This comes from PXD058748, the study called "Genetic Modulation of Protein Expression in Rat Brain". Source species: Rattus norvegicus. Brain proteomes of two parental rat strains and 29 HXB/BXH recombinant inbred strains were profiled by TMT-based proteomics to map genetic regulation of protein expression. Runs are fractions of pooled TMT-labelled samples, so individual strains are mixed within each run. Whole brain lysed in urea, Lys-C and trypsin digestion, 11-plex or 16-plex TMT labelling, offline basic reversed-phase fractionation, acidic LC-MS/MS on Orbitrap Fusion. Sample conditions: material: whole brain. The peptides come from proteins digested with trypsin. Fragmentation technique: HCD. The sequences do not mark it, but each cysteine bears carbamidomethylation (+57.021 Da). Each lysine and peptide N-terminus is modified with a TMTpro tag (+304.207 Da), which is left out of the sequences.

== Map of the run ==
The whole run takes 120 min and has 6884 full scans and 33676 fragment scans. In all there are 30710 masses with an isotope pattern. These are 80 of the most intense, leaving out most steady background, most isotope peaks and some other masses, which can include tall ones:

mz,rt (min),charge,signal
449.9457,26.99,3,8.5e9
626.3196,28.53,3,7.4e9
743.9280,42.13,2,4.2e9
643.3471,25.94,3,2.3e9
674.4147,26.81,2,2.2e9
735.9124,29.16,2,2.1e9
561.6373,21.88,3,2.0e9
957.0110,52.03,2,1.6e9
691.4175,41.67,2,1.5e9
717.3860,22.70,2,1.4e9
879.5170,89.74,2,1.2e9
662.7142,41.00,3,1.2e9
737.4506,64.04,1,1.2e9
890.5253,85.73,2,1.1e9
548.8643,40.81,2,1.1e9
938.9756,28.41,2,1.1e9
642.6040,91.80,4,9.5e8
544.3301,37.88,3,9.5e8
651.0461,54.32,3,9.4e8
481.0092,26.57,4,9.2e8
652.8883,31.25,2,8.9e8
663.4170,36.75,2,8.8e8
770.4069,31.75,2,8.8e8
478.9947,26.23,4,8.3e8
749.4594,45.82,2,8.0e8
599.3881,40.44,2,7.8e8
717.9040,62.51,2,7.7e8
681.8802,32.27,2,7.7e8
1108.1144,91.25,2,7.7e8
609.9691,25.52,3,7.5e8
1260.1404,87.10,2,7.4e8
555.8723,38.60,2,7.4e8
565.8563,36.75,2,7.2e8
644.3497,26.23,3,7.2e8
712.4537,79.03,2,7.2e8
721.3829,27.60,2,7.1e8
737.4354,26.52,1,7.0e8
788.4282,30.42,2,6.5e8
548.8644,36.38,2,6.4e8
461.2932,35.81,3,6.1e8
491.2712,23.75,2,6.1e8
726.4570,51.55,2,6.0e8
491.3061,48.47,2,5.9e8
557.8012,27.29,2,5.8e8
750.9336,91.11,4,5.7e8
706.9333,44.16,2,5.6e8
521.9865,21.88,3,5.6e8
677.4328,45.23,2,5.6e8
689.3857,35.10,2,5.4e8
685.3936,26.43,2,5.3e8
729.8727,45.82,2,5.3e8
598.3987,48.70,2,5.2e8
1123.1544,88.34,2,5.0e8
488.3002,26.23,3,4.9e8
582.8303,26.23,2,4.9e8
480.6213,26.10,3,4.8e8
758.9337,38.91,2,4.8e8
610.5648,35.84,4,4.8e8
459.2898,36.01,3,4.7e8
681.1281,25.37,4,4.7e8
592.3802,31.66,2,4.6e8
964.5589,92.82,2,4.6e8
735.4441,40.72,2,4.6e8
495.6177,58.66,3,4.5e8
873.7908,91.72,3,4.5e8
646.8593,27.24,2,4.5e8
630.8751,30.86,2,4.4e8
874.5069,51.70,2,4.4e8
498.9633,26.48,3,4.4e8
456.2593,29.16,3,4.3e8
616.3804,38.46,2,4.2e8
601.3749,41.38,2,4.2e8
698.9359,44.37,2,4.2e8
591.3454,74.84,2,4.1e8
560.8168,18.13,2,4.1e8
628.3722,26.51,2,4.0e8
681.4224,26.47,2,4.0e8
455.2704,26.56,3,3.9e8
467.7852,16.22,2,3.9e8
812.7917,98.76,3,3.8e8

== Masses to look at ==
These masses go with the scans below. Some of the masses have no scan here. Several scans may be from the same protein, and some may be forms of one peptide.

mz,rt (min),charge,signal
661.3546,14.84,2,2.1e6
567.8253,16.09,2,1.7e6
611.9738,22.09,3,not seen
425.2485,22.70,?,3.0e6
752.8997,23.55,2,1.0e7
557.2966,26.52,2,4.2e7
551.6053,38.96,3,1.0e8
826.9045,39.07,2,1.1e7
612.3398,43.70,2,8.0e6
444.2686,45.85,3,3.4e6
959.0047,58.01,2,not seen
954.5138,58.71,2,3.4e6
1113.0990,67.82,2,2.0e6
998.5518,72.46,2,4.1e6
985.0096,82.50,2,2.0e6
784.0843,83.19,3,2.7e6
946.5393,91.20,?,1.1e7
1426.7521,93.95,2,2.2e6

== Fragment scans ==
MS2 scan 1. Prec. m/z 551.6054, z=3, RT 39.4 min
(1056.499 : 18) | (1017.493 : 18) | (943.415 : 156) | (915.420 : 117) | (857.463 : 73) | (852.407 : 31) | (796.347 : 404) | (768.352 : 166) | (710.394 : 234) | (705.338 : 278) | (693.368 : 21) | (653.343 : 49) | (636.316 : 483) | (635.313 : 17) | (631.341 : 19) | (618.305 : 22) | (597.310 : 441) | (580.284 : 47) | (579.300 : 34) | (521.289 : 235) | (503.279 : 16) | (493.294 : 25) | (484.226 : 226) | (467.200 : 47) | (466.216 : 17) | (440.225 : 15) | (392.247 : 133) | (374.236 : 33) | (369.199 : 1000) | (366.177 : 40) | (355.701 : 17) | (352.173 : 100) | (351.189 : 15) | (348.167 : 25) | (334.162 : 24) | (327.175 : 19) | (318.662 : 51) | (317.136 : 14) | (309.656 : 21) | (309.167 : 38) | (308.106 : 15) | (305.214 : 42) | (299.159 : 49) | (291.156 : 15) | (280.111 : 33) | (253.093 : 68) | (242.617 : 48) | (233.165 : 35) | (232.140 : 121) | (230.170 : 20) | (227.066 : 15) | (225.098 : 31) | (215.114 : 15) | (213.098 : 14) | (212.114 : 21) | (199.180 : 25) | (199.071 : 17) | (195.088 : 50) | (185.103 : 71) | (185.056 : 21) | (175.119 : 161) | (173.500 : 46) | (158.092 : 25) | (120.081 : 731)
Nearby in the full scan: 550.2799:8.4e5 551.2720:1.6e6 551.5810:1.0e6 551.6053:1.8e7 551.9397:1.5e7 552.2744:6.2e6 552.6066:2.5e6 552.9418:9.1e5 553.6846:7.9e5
Sequence: SEDCFILDHGR
Confidence in the match: 0.99
Assignments:
m/z 120.081: immonium F
m/z 158.092: y1-NH3
m/z 175.119: y1
m/z 185.103: y3++
m/z 195.088: internal-HG
m/z 215.114: y2-NH3
m/z 225.098: internal-DH-CO
m/z 232.140: y2
m/z 242.617: y4++
m/z 253.093: internal-DH
m/z 280.111: internal-CF-CO
m/z 299.159: y5++
m/z 305.214: cleaved tag
m/z 308.106: internal-CF
m/z 351.189: y3-H2O
m/z 352.173: y3-NH3
m/z 355.701: y6++
m/z 366.177: internal-LDH
m/z 369.199: y3
m/z 392.247: b1
m/z 466.216: y4-H2O
m/z 467.200: y4-NH3
m/z 484.226: y4
m/z 493.294: a2
m/z 503.279: b2-H2O
m/z 521.289: b2
m/z 579.300: y5-H2O
m/z 580.284: y5-NH3
m/z 597.310: y5
m/z 618.305: b3-H2O
m/z 636.316: b3
m/z 693.368: y6-NH3
m/z 710.394: y6
m/z 768.352: a4
m/z 796.347: b4
m/z 857.463: y7
m/z 915.420: a5
m/z 943.415: b5
m/z 1017.493: y8
m/z 1056.499: b6

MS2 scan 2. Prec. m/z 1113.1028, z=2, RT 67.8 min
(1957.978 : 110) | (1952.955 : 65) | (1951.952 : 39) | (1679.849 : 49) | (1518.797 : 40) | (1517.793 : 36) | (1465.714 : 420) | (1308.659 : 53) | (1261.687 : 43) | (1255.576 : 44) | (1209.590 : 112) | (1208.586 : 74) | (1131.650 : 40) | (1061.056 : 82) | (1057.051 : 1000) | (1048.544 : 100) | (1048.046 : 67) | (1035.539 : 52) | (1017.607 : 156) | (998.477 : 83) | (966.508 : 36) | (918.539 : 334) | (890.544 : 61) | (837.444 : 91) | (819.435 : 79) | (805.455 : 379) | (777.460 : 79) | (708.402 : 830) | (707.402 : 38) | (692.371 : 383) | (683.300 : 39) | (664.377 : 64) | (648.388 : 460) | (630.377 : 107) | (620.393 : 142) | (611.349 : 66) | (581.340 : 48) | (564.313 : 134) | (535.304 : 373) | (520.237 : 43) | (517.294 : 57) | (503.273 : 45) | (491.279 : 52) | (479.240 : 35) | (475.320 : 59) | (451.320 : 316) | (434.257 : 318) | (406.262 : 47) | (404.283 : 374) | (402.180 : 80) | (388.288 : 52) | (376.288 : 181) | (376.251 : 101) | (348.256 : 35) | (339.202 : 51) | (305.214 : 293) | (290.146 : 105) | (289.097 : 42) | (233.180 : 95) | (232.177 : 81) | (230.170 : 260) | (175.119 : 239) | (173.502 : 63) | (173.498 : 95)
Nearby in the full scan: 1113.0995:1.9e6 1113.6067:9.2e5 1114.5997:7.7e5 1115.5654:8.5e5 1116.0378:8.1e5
Sequence: VCQLLVNEQEPCK
Confidence in the match: 0.99
Assignments:
m/z 305.214: cleaved tag
m/z 376.288: a1
m/z 402.180: internal-CQL
m/z 404.283: b1
m/z 451.320: y1
m/z 564.313: b2
m/z 611.349: y2
m/z 664.377: a3
m/z 692.371: b3
m/z 708.402: y3
m/z 777.460: a4
m/z 805.455: b4
m/z 819.435: y4-H2O
m/z 837.444: y4
m/z 890.544: a5
m/z 918.539: b5
m/z 1017.607: b6
m/z 1131.650: b7
m/z 1208.586: y7
m/z 1517.793: b10
m/z 1518.797: b10 isotope

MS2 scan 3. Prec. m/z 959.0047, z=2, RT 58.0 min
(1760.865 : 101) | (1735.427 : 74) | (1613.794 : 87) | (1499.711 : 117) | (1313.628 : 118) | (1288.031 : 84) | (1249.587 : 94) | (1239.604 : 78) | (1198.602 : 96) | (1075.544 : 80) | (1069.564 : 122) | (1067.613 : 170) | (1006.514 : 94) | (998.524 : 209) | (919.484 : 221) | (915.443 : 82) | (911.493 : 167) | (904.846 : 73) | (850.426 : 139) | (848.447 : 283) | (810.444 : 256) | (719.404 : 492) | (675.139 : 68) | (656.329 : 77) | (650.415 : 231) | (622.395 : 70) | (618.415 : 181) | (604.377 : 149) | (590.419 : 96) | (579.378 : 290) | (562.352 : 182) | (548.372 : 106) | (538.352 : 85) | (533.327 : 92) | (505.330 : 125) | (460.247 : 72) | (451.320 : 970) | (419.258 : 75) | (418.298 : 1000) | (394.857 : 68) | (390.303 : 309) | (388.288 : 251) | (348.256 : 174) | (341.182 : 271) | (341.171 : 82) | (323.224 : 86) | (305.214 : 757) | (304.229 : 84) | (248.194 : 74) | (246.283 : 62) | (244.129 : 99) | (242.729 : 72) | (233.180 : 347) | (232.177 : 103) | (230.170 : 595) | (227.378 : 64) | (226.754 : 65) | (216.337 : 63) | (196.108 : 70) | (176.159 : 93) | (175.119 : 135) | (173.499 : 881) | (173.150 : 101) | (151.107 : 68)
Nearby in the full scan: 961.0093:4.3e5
Sequence: LWDEASTCAQK
Confidence in the match: 0.99
Assignments:
m/z 305.214: cleaved tag
m/z 390.303: a1
m/z 418.298: b1
m/z 451.320: y1
m/z 562.352: y2-NH3
m/z 579.378: y2
m/z 604.377: b2
m/z 650.415: y3
m/z 719.404: b3
m/z 810.444: y4
m/z 848.447: b4
m/z 911.493: y5
m/z 919.484: b5
m/z 998.524: y6
m/z 1006.514: b6
m/z 1069.564: y7
m/z 1198.602: y8
m/z 1249.587: b8-H2O
m/z 1313.628: y9
m/z 1499.711: y10

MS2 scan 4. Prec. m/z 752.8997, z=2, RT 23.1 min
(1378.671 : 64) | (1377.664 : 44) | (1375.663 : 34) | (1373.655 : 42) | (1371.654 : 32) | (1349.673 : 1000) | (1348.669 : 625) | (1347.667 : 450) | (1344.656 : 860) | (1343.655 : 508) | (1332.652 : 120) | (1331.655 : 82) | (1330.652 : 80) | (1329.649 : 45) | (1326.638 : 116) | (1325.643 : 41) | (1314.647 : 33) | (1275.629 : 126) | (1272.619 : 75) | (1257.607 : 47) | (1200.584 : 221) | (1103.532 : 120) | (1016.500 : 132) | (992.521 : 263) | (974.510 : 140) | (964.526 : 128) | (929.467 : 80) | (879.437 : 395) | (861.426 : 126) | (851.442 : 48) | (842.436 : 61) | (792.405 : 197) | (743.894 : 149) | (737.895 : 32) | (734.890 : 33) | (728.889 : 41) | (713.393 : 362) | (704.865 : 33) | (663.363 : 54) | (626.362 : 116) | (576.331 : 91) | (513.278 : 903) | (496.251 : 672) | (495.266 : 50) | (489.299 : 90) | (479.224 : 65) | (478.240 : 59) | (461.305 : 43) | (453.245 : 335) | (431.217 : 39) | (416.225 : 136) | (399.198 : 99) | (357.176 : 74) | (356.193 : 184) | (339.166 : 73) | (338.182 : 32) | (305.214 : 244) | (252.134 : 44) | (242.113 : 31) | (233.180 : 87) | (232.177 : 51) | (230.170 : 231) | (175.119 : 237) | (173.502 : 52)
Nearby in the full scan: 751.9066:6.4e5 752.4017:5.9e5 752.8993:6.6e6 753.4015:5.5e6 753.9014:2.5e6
Sequence: PSSSESLPPGSR
Confidence in the match: 0.90
Assignments:
m/z 175.119: y1
m/z 242.113: internal-PGS
m/z 252.134: internal-PPG
m/z 305.214: cleaved tag
m/z 339.166: internal-PPGS
m/z 399.198: y4-NH3
m/z 416.225: y4
m/z 461.305: a2
m/z 489.299: b2
m/z 495.266: y5-H2O
m/z 496.251: y5-NH3
m/z 513.278: y5
m/z 576.331: b3
m/z 626.362: y6
m/z 663.363: b4
m/z 713.393: y7
m/z 743.894: precursor-H2O++
m/z 792.405: b5
m/z 842.436: y8
m/z 851.442: a6
m/z 861.426: b6-H2O
m/z 879.437: b6
m/z 929.467: y9
m/z 964.526: a7
m/z 974.510: b7-H2O
m/z 992.521: b7
m/z 1016.500: y10
m/z 1103.532: y11

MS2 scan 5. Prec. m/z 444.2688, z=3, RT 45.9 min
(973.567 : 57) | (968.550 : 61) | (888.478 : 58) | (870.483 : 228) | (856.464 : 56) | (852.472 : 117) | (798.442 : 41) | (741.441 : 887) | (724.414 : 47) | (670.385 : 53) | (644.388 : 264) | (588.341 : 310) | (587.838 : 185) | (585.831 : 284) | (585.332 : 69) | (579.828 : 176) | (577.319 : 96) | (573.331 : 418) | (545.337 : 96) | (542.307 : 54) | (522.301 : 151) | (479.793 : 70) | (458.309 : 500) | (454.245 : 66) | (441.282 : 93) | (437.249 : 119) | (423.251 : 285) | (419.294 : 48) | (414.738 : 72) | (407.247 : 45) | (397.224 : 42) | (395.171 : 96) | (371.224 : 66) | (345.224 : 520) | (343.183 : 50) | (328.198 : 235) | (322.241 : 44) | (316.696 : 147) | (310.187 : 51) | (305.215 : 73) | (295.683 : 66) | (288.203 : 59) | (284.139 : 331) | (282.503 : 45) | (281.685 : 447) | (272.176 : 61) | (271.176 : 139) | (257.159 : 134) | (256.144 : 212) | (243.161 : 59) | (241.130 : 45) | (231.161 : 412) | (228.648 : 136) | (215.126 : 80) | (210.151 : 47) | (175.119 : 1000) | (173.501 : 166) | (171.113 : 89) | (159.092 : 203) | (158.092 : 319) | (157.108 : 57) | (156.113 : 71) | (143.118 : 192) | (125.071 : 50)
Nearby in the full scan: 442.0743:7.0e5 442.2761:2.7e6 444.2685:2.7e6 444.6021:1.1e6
Sequence: REPWIGLR
Confidence in the match: 0.99
Assignments:
m/z 143.118: internal-IG-CO
m/z 157.108: y1-H2O
m/z 158.092: y1-NH3
m/z 159.092: immonium W
m/z 171.113: internal-IG
m/z 175.119: y1
m/z 231.161: b1++
m/z 256.144: internal-PW-CO
m/z 271.176: y2-NH3
m/z 284.139: internal-PW
m/z 288.203: y2
m/z 295.683: b2++
m/z 305.215: cleaved tag
m/z 328.198: y3-NH3
m/z 345.224: y3
m/z 371.224: y6++
m/z 397.224: internal-PWI
m/z 437.249: b4++
m/z 441.282: y4-NH3
m/z 454.245: internal-PWIG
m/z 458.309: y4
m/z 522.301: b6++
m/z 573.331: b2-NH3
m/z 644.388: y5
m/z 670.385: b3-NH3
m/z 724.414: y6-NH3
m/z 741.441: y6
m/z 852.472: y7-H2O
m/z 856.464: b4-NH3
m/z 870.483: y7

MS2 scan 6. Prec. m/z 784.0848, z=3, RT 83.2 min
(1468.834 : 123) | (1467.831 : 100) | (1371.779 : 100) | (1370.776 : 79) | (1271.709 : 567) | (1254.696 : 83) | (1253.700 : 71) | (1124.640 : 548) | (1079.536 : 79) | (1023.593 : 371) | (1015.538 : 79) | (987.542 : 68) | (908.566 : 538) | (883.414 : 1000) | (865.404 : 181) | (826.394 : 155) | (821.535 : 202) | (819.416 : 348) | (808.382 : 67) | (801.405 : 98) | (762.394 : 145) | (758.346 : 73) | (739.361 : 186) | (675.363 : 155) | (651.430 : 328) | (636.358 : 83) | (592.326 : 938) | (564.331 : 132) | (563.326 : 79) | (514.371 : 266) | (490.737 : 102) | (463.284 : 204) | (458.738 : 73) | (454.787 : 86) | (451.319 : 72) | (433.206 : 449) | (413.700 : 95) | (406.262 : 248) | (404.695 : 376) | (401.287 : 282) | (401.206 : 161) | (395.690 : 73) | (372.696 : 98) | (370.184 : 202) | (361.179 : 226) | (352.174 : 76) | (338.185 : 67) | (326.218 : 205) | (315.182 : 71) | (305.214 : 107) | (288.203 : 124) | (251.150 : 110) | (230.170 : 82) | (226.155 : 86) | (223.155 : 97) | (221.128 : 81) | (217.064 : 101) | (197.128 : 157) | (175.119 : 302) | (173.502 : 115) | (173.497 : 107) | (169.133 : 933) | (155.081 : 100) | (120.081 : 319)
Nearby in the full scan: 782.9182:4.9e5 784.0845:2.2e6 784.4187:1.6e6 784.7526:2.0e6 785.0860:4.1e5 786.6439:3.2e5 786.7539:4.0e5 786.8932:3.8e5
Sequence: TGEM(+15.99)SGPVFTDSGIHIILR
Confidence in the match: 0.99
Assignments:
m/z 120.081: immonium F
m/z 155.081: internal-GP
m/z 169.133: internal-PV-CO
m/z 175.119: y1
m/z 197.128: internal-PV
m/z 223.155: internal-IH-CO
m/z 251.150: internal-IH
m/z 288.203: y2
m/z 305.214: cleaved tag
m/z 326.218: y5++
m/z 401.287: y3
m/z 406.262: b1
m/z 454.787: y8++
m/z 463.284: b2
m/z 514.371: y4
m/z 564.331: a3
m/z 592.326: b3
m/z 636.358: y11++
m/z 651.430: y5
m/z 675.363: b4-CH4SO
m/z 739.361: b4
m/z 762.394: b5-CH4SO
m/z 808.382: b5-H2O
m/z 819.416: b6-CH4SO
m/z 821.535: y7
m/z 826.394: b5
m/z 865.404: b6-H2O
m/z 883.414: b6
m/z 908.566: y8
m/z 1015.538: b8-CH4SO
m/z 1023.593: y9
m/z 1079.536: b8
m/z 1124.640: y10
m/z 1253.700: y11-H2O
m/z 1254.696: y11-H2O isotope
m/z 1271.709: y11
m/z 1370.776: y12
m/z 1371.779: y12 isotope
m/z 1467.831: y13
m/z 1468.834: y13 isotope

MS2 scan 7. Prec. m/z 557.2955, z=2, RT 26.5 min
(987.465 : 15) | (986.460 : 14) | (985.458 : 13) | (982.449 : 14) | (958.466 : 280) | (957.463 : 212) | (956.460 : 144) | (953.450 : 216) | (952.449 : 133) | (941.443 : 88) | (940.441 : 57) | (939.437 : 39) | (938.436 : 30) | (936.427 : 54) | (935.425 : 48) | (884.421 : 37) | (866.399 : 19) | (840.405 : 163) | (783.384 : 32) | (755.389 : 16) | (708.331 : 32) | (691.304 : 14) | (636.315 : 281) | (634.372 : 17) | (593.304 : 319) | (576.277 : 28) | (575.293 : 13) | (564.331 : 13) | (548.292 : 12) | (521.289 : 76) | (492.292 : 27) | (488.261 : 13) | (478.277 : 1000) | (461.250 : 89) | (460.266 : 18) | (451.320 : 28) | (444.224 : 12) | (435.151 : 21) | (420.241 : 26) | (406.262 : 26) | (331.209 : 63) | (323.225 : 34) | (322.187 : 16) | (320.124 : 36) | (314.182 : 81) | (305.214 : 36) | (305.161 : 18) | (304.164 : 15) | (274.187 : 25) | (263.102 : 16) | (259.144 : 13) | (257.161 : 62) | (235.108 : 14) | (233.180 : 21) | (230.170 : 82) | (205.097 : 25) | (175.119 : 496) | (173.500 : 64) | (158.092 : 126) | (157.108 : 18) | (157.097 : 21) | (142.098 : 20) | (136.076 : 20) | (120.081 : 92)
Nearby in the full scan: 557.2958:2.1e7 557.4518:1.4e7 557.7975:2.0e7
Sequence: TDDFGVR
Confidence in the match: 0.99
Assignments:
m/z 120.081: immonium F
m/z 157.097: internal-GV
m/z 157.108: y1-H2O
m/z 158.092: y1-NH3
m/z 175.119: y1
m/z 205.097: internal-FG
m/z 235.108: internal-DF-CO
m/z 257.161: y2-NH3
m/z 263.102: internal-DF
m/z 274.187: y2
m/z 304.164: internal-FGV
m/z 305.214: cleaved tag
m/z 314.182: y3-NH3
m/z 320.124: internal-DFG
m/z 331.209: y3
m/z 406.262: b1
m/z 435.151: internal-DDFG
m/z 460.266: y4-H2O
m/z 461.250: y4-NH3
m/z 478.277: y4
m/z 521.289: b2
m/z 548.292: precursor-H2O++
m/z 575.293: y5-H2O
m/z 576.277: y5-NH3
m/z 593.304: y5
m/z 636.315: b3
m/z 691.304: y6-NH3
m/z 708.331: y6
m/z 755.389: a4
m/z 783.384: b4
m/z 840.405: b5

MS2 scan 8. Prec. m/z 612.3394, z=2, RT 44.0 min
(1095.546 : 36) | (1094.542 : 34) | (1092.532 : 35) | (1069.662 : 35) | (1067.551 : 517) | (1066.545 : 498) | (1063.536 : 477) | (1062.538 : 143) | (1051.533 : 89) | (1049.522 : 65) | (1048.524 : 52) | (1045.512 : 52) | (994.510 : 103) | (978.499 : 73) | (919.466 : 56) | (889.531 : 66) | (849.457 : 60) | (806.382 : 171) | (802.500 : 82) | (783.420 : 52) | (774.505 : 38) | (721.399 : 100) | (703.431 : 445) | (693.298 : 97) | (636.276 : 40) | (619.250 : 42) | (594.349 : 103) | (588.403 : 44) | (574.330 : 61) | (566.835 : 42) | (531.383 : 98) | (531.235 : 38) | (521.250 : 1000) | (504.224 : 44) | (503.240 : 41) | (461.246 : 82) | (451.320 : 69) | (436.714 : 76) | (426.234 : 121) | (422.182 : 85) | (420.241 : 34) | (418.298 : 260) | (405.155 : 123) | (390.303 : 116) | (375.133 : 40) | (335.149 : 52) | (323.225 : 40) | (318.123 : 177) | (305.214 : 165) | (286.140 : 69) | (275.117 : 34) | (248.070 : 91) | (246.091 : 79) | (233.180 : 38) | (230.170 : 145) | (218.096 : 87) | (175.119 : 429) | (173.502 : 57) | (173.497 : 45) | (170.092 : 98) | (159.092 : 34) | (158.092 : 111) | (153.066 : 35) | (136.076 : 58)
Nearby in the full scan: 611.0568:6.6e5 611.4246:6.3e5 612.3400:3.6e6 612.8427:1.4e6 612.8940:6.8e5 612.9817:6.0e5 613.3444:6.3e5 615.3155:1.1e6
Sequence: LLGDVSCR
Confidence in the match: 0.99
Assignments:
m/z 158.092: y1-NH3
m/z 175.119: y1
m/z 248.070: internal-SC
m/z 286.140: internal-LGD
m/z 305.214: cleaved tag
m/z 318.123: y2-NH3
m/z 335.149: y2
m/z 390.303: a1
m/z 405.155: y3-NH3
m/z 418.298: b1
m/z 422.182: y3
m/z 503.240: y4-H2O
m/z 504.224: y4-NH3
m/z 521.250: y4
m/z 531.383: b2
m/z 588.403: b3
m/z 619.250: y5-NH3
m/z 636.276: y5
m/z 693.298: y6
m/z 703.431: b4
m/z 774.505: a5
m/z 802.500: b5
m/z 806.382: y7
m/z 889.531: b6

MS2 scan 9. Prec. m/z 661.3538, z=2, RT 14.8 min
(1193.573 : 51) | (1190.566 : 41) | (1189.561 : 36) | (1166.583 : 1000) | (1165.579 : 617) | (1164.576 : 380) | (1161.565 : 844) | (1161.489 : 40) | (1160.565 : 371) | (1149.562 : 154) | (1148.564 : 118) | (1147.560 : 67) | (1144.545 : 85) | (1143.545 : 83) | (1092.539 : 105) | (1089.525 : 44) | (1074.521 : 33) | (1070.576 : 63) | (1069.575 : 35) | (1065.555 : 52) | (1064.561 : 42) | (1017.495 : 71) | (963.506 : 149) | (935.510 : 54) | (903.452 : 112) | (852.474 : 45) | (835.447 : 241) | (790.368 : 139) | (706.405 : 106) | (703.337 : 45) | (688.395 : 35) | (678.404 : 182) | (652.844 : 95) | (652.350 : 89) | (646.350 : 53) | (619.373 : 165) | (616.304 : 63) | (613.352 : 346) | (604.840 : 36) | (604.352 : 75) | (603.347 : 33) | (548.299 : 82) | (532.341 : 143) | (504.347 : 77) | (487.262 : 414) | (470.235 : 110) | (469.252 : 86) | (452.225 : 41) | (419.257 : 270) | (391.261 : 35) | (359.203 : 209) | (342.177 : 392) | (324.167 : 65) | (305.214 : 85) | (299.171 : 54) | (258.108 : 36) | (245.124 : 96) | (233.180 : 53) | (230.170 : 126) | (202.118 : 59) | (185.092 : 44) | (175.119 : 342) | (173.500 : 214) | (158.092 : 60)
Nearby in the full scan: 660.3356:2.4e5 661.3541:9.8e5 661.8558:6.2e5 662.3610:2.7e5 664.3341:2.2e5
Sequence: NISSEQPSR
Confidence in the match: 0.99
Assignments:
m/z 158.092: y1-NH3
m/z 175.119: y1
m/z 245.124: y2-NH3
m/z 305.214: cleaved tag
m/z 342.177: y3-NH3
m/z 359.203: y3
m/z 391.261: a1
m/z 419.257: b1
m/z 452.225: y8++
m/z 469.252: y4-H2O
m/z 470.235: y4-NH3
m/z 487.262: y4
m/z 504.347: a2
m/z 532.341: b2
m/z 616.304: y5
m/z 619.373: b3
m/z 652.350: precursor-H2O++
m/z 652.844: precursor-NH3++
m/z 688.395: b4-H2O
m/z 703.337: y6
m/z 706.405: b4
m/z 790.368: y7
m/z 835.447: b5
m/z 903.452: y8
m/z 935.510: a6
m/z 963.506: b6

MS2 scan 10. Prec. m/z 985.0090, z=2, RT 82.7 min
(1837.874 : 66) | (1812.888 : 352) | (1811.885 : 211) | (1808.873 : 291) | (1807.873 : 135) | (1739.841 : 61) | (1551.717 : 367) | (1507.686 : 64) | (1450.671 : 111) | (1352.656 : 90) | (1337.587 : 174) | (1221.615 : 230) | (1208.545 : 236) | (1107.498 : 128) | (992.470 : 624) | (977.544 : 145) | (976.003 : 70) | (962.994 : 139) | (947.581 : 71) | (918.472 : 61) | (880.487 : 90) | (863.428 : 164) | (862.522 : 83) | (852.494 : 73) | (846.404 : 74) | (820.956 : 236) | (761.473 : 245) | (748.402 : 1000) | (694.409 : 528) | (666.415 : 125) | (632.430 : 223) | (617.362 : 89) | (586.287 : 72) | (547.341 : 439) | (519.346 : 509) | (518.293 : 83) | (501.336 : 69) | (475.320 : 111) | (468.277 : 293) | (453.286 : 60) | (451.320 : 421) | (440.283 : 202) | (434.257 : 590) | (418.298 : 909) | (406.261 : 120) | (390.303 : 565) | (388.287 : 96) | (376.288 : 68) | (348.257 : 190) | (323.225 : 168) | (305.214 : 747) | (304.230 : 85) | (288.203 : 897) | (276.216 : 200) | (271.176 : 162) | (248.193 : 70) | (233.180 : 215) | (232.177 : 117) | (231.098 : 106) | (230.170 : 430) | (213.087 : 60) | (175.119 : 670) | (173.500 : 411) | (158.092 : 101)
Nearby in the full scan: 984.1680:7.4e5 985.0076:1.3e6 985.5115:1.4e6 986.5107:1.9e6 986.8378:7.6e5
Sequence: ITLETDEDMVTEIR
Confidence in the match: 0.99
Assignments:
m/z 158.092: y1-NH3
m/z 175.119: y1
m/z 213.087: internal-ET-H2O
m/z 231.098: internal-ET
m/z 271.176: y2-NH3
m/z 288.203: y2
m/z 305.214: cleaved tag
m/z 390.303: a1
m/z 418.298: b1
m/z 501.336: b2-H2O
m/z 518.293: y4
m/z 519.346: b2
m/z 617.362: y5
m/z 632.430: b3
m/z 748.402: y6
m/z 761.473: b4
m/z 846.404: y7-NH3
m/z 862.522: b5
m/z 863.428: y7
m/z 976.003: precursor-H2O++
m/z 977.544: b6
m/z 992.470: y8
m/z 1107.498: y9
m/z 1208.545: y10
m/z 1221.615: b8
m/z 1337.587: y11
m/z 1352.656: b9
m/z 1450.671: y12
m/z 1551.717: y13

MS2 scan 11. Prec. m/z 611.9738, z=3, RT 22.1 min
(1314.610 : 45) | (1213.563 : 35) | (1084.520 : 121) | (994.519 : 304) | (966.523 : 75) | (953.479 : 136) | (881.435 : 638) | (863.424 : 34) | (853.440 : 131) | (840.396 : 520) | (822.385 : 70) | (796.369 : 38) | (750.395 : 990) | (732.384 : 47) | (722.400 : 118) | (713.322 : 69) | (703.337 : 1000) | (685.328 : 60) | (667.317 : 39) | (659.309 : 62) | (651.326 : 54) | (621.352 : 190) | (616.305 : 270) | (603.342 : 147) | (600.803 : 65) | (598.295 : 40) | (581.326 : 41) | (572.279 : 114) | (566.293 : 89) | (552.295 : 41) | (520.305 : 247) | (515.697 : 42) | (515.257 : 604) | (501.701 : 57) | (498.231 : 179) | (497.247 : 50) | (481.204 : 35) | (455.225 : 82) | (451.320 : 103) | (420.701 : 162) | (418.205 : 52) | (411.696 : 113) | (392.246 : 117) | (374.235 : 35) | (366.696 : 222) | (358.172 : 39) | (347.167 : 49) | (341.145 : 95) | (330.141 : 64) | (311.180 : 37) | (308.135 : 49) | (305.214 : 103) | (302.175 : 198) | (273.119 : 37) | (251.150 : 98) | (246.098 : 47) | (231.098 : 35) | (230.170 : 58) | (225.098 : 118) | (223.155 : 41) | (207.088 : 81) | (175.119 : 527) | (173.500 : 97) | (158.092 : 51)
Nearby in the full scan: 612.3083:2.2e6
Sequence: SQTEMLHSTPAGDR
Confidence in the match: 0.99
Assignments:
m/z 158.092: y1-NH3
m/z 175.119: y1
m/z 207.088: internal-HS-H2O
m/z 223.155: internal-LH-CO
m/z 225.098: internal-HS
m/z 231.098: internal-TE
m/z 251.150: internal-LH
m/z 273.119: y2-NH3
m/z 305.214: cleaved tag
m/z 330.141: y3-NH3
m/z 341.145: internal-PAGD
m/z 347.167: y3
m/z 392.246: b1
m/z 411.696: y8-H2O++
m/z 418.205: y4
m/z 420.701: y8++
m/z 497.247: y5-H2O
m/z 498.231: y5-NH3
m/z 515.257: y5
m/z 520.305: b2
m/z 566.293: b7++
m/z 598.295: y6-H2O
m/z 600.803: b8-H2O++
m/z 603.342: b3-H2O
m/z 616.305: y6
m/z 621.352: b3
m/z 651.326: b9-H2O++
m/z 685.328: y7-H2O
m/z 703.337: y7
m/z 713.322: y13-NH3++
m/z 722.400: a4
m/z 732.384: b4-H2O
m/z 750.395: b4
m/z 822.385: y8-H2O
m/z 840.396: y8
m/z 853.440: a5
m/z 863.424: b5-H2O
m/z 881.435: b5
m/z 953.479: y9
m/z 966.523: a6
m/z 994.519: b6
m/z 1084.520: y10
m/z 1213.563: y11
m/z 1314.610: y12

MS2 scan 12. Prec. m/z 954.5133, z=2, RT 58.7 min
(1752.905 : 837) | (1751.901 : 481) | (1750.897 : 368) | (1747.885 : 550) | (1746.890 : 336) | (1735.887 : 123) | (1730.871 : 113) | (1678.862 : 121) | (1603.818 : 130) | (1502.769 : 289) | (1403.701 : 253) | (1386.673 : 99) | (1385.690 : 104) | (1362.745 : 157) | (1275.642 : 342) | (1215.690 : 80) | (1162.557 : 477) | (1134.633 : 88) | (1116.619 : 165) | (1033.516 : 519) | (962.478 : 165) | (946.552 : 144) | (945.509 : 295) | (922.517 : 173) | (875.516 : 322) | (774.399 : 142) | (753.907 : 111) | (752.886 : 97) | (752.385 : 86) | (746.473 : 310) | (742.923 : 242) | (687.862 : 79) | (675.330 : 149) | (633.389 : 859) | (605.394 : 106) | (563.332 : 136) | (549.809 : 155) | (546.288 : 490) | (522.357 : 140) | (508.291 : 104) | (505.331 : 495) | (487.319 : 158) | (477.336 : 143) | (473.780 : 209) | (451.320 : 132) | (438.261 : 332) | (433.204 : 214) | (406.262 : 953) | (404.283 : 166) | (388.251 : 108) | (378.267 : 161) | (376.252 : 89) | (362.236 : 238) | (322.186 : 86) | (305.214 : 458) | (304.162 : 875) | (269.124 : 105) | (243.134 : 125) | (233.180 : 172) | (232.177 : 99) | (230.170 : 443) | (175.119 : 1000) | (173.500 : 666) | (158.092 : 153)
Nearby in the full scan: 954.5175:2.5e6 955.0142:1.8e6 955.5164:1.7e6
Sequence: TVQIEASTVEIEER
Confidence in the match: 0.99
Assignments:
m/z 158.092: y1-NH3
m/z 175.119: y1
m/z 243.134: internal-IE
m/z 304.162: y2
m/z 305.214: cleaved tag
m/z 378.267: a1
m/z 406.262: b1
m/z 433.204: y3
m/z 477.336: a2
m/z 487.319: b2-H2O
m/z 505.331: b2
m/z 546.288: y4
m/z 605.394: a3
m/z 633.389: b3
m/z 675.330: y5
m/z 746.473: b4
m/z 774.399: y6
m/z 875.516: b5
m/z 945.509: precursor-H2O++
m/z 946.552: b6
m/z 962.478: y8
m/z 1033.516: y9
m/z 1116.619: b8-H2O
m/z 1134.633: b8
m/z 1162.557: y10
m/z 1215.690: b9-H2O
m/z 1275.642: y11
m/z 1362.745: b10
m/z 1385.690: y12-H2O
m/z 1386.673: y12-NH3
m/z 1403.701: y12
m/z 1502.769: y13

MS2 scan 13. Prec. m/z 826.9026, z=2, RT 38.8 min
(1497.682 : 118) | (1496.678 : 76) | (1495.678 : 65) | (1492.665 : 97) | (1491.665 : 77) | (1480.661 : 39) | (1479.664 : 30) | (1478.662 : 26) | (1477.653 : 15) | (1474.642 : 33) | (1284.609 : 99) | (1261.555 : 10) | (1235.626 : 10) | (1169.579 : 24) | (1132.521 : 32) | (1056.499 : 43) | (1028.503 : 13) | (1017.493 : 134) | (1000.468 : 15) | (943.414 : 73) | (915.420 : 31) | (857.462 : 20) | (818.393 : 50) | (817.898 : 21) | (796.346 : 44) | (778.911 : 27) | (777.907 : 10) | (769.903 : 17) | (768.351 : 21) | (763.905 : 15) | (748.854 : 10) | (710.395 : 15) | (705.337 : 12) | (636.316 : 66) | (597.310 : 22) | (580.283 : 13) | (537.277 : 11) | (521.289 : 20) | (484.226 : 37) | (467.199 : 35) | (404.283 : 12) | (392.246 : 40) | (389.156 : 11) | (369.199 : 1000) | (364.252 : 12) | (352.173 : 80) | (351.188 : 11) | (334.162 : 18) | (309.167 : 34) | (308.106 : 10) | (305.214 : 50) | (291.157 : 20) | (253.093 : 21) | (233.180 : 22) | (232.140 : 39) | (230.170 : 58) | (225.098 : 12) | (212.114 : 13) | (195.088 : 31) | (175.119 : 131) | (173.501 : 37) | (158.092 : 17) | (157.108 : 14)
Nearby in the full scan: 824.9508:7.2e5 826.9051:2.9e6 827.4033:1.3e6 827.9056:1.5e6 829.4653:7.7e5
The same neutral mass as scan 1, in a different charge state. Recurring here: that scan's y1, y2, y3, y4, y5, y6, y7 and y8.
Sequence: SEDCFILDHGR
Confidence in the match: 0.99
Assignments:
m/z 157.108: y1-H2O
m/z 158.092: y1-NH3
m/z 175.119: y1
m/z 195.088: internal-HG
m/z 225.098: internal-DH-CO
m/z 232.140: y2
m/z 253.093: internal-DH
m/z 305.214: cleaved tag
m/z 308.106: internal-CF
m/z 351.188: y3-H2O
m/z 352.173: y3-NH3
m/z 364.252: a1
m/z 369.199: y3
m/z 392.246: b1
m/z 467.199: y4-NH3
m/z 484.226: y4
m/z 521.289: b2
m/z 580.283: y5-NH3
m/z 597.310: y5
m/z 636.316: b3
m/z 710.395: y6
m/z 768.351: a4
m/z 796.346: b4
m/z 817.898: precursor-H2O++
m/z 818.393: precursor-NH3++
m/z 857.462: y7
m/z 915.420: a5
m/z 943.414: b5
m/z 1000.468: y8-NH3
m/z 1017.493: y8
m/z 1028.503: a6
m/z 1056.499: b6
m/z 1132.521: y9
m/z 1169.579: b7
m/z 1261.555: y10
m/z 1284.609: b8

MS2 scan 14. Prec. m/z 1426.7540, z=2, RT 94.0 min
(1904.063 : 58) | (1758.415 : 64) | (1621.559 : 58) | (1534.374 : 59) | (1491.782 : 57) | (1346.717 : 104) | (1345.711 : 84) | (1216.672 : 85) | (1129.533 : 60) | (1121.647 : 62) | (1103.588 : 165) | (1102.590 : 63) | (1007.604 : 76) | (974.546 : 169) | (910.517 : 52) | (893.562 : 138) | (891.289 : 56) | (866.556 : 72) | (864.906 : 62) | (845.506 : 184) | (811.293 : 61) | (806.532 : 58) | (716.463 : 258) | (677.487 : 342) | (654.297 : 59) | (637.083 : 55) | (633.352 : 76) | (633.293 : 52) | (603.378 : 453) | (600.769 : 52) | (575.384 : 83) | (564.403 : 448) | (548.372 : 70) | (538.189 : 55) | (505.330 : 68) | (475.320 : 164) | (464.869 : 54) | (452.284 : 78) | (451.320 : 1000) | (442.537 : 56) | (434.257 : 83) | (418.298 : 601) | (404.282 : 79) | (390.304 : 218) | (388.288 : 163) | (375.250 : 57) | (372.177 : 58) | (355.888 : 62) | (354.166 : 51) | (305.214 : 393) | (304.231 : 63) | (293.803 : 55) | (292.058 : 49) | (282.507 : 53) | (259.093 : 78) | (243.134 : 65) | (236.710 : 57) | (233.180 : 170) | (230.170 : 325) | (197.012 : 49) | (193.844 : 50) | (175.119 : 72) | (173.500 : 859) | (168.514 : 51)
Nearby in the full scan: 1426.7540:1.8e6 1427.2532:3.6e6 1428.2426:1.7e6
Sequence: LGQLEEELEEEQNNSELLK
Confidence in the match: 0.99
Assignments:
m/z 243.134: internal-LE
m/z 259.093: internal-EE
m/z 305.214: cleaved tag
m/z 354.166: internal-LEE-H2O
m/z 372.177: internal-LEE
m/z 390.304: a1
m/z 418.298: b1
m/z 451.320: y1
m/z 475.320: b2
m/z 564.403: y2
m/z 575.384: a3
m/z 603.378: b3
m/z 677.487: y3
m/z 716.463: b4
m/z 806.532: y4
m/z 845.506: b5
m/z 893.562: y5
m/z 974.546: b6
m/z 1007.604: y6
m/z 1103.588: b7
m/z 1121.647: y7
m/z 1216.672: b8
m/z 1345.711: b9
m/z 1346.717: b9 isotope

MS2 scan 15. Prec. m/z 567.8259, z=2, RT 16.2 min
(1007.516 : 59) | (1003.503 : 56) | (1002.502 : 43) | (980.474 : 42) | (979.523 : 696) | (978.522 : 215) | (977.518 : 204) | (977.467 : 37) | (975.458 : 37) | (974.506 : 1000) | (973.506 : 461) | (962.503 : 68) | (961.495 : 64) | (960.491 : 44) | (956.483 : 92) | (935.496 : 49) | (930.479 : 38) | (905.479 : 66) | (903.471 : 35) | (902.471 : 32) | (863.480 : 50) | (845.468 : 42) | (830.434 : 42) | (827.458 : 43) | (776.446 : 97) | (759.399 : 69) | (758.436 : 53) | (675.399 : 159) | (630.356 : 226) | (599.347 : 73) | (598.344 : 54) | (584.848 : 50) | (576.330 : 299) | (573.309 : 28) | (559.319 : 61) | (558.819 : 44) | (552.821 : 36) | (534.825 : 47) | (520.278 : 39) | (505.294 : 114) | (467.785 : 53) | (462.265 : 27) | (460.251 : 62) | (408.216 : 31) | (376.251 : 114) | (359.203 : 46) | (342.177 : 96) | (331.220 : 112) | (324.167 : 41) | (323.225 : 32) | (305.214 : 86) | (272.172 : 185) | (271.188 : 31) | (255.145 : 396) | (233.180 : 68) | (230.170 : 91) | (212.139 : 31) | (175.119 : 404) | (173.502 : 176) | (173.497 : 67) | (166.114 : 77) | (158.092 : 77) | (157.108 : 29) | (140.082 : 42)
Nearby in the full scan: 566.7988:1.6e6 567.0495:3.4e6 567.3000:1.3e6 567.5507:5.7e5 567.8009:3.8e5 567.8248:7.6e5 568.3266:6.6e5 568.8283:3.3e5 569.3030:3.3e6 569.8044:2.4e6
Sequence: AEATVSPR
Confidence in the match: 0.70
Lower-ranked matches: AEAVTSPR (prob. 0.25)
The peaks leave doubt about the order of one residue pair.
Assignments (top candidate):
m/z 157.108: y1-H2O
m/z 158.092: y1-NH3
m/z 175.119: y1
m/z 255.145: y2-NH3
m/z 272.172: y2
m/z 305.214: cleaved tag
m/z 342.177: y3-NH3
m/z 359.203: y3
m/z 376.251: b1
m/z 505.294: b2
m/z 558.819: precursor-H2O++
m/z 559.319: y5
m/z 576.330: b3
m/z 630.356: y6
m/z 758.436: b5-H2O
m/z 759.399: y7
m/z 776.446: b5
m/z 845.468: b6-H2O
m/z 863.480: b6

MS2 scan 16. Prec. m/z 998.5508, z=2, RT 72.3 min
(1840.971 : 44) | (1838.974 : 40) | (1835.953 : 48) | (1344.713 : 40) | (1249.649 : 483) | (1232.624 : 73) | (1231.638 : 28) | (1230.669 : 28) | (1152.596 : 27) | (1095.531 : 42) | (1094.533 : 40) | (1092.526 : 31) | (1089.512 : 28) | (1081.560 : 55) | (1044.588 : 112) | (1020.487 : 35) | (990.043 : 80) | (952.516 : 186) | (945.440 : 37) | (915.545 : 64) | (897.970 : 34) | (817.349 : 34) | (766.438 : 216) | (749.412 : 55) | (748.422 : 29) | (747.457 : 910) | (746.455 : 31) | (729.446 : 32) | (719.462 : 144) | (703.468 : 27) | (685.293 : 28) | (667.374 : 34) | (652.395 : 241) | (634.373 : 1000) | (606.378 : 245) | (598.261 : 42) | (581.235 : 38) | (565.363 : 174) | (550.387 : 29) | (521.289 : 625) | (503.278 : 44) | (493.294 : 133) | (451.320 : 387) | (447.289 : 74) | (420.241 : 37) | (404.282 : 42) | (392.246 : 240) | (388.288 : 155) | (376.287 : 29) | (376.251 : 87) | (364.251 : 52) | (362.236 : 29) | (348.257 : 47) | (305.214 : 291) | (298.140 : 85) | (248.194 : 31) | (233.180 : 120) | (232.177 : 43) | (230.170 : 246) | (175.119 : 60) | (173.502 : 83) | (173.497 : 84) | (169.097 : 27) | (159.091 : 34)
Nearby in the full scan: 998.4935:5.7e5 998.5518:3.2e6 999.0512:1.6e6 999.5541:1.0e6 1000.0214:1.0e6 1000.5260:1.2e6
Sequence: SELLPAEWNSNK
Confidence in the match: 0.99
Assignments:
m/z 159.091: immonium W
m/z 169.097: internal-PA
m/z 298.140: internal-PAE
m/z 305.214: cleaved tag
m/z 364.251: a1
m/z 392.246: b1
m/z 451.320: y1
m/z 493.294: a2
m/z 503.278: b2-H2O
m/z 521.289: b2
m/z 565.363: y2
m/z 598.261: internal-PAEWN
m/z 606.378: a3
m/z 634.373: b3
m/z 652.395: y3
m/z 685.293: internal-PAEWNS
m/z 719.462: a4
m/z 729.446: b4-H2O
m/z 747.457: b4
m/z 748.422: y4-H2O
m/z 749.412: y4-NH3
m/z 766.438: y4
m/z 915.545: b6
m/z 952.516: y5
m/z 990.043: precursor-NH3++
m/z 1044.588: b7
m/z 1081.560: y6
m/z 1152.596: y7
m/z 1230.669: b8
m/z 1231.638: y8-H2O
m/z 1232.624: y8-NH3
m/z 1249.649: y8
m/z 1344.713: b9

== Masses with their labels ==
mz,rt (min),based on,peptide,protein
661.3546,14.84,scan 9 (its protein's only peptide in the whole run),NISSEQPSR,Shd (rests on one peptide)
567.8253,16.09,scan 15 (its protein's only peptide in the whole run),AEATVSPR (uncertain),"Ccdc8, if the peptide is right (rests on one peptide)"
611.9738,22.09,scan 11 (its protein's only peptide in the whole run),SQTEMLHSTPAGDR,Tmem41b (rests on one peptide)
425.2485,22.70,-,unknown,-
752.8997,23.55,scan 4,PSSSESLPPGSR,-
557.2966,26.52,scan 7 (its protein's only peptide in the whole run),TDDFGVR,Sardh (rests on one peptide)
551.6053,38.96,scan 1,SEDCFILDHGR,Gsn
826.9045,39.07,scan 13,SEDCFILDHGR,Gsn
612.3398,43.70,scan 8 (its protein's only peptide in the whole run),LLGDVSCR,Gpr37l1 (rests on one peptide)
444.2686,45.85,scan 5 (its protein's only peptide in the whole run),REPWIGLR,Clec2l (rests on one peptide)
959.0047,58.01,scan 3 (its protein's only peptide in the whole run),LWDEASTCAQK,Cdc23 (rests on one peptide)
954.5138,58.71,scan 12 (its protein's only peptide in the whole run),TVQIEASTVEIEER,Septin2 (rests on one peptide)
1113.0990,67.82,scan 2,VCQLLVNEQEPCK,Usp47
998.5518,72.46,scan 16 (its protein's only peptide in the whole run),SELLPAEWNSNK,Psmf1 (rests on one peptide)
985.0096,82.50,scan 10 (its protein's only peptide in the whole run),ITLETDEDMVTEIR,Sf3b3 (rests on one peptide)
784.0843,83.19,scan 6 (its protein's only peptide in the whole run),TGEM(+15.99)SGPVFTDSGIHIILR,Pin1 (rests on one peptide)
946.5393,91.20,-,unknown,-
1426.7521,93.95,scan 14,LGQLEEELEEEQNNSELLK,Myh14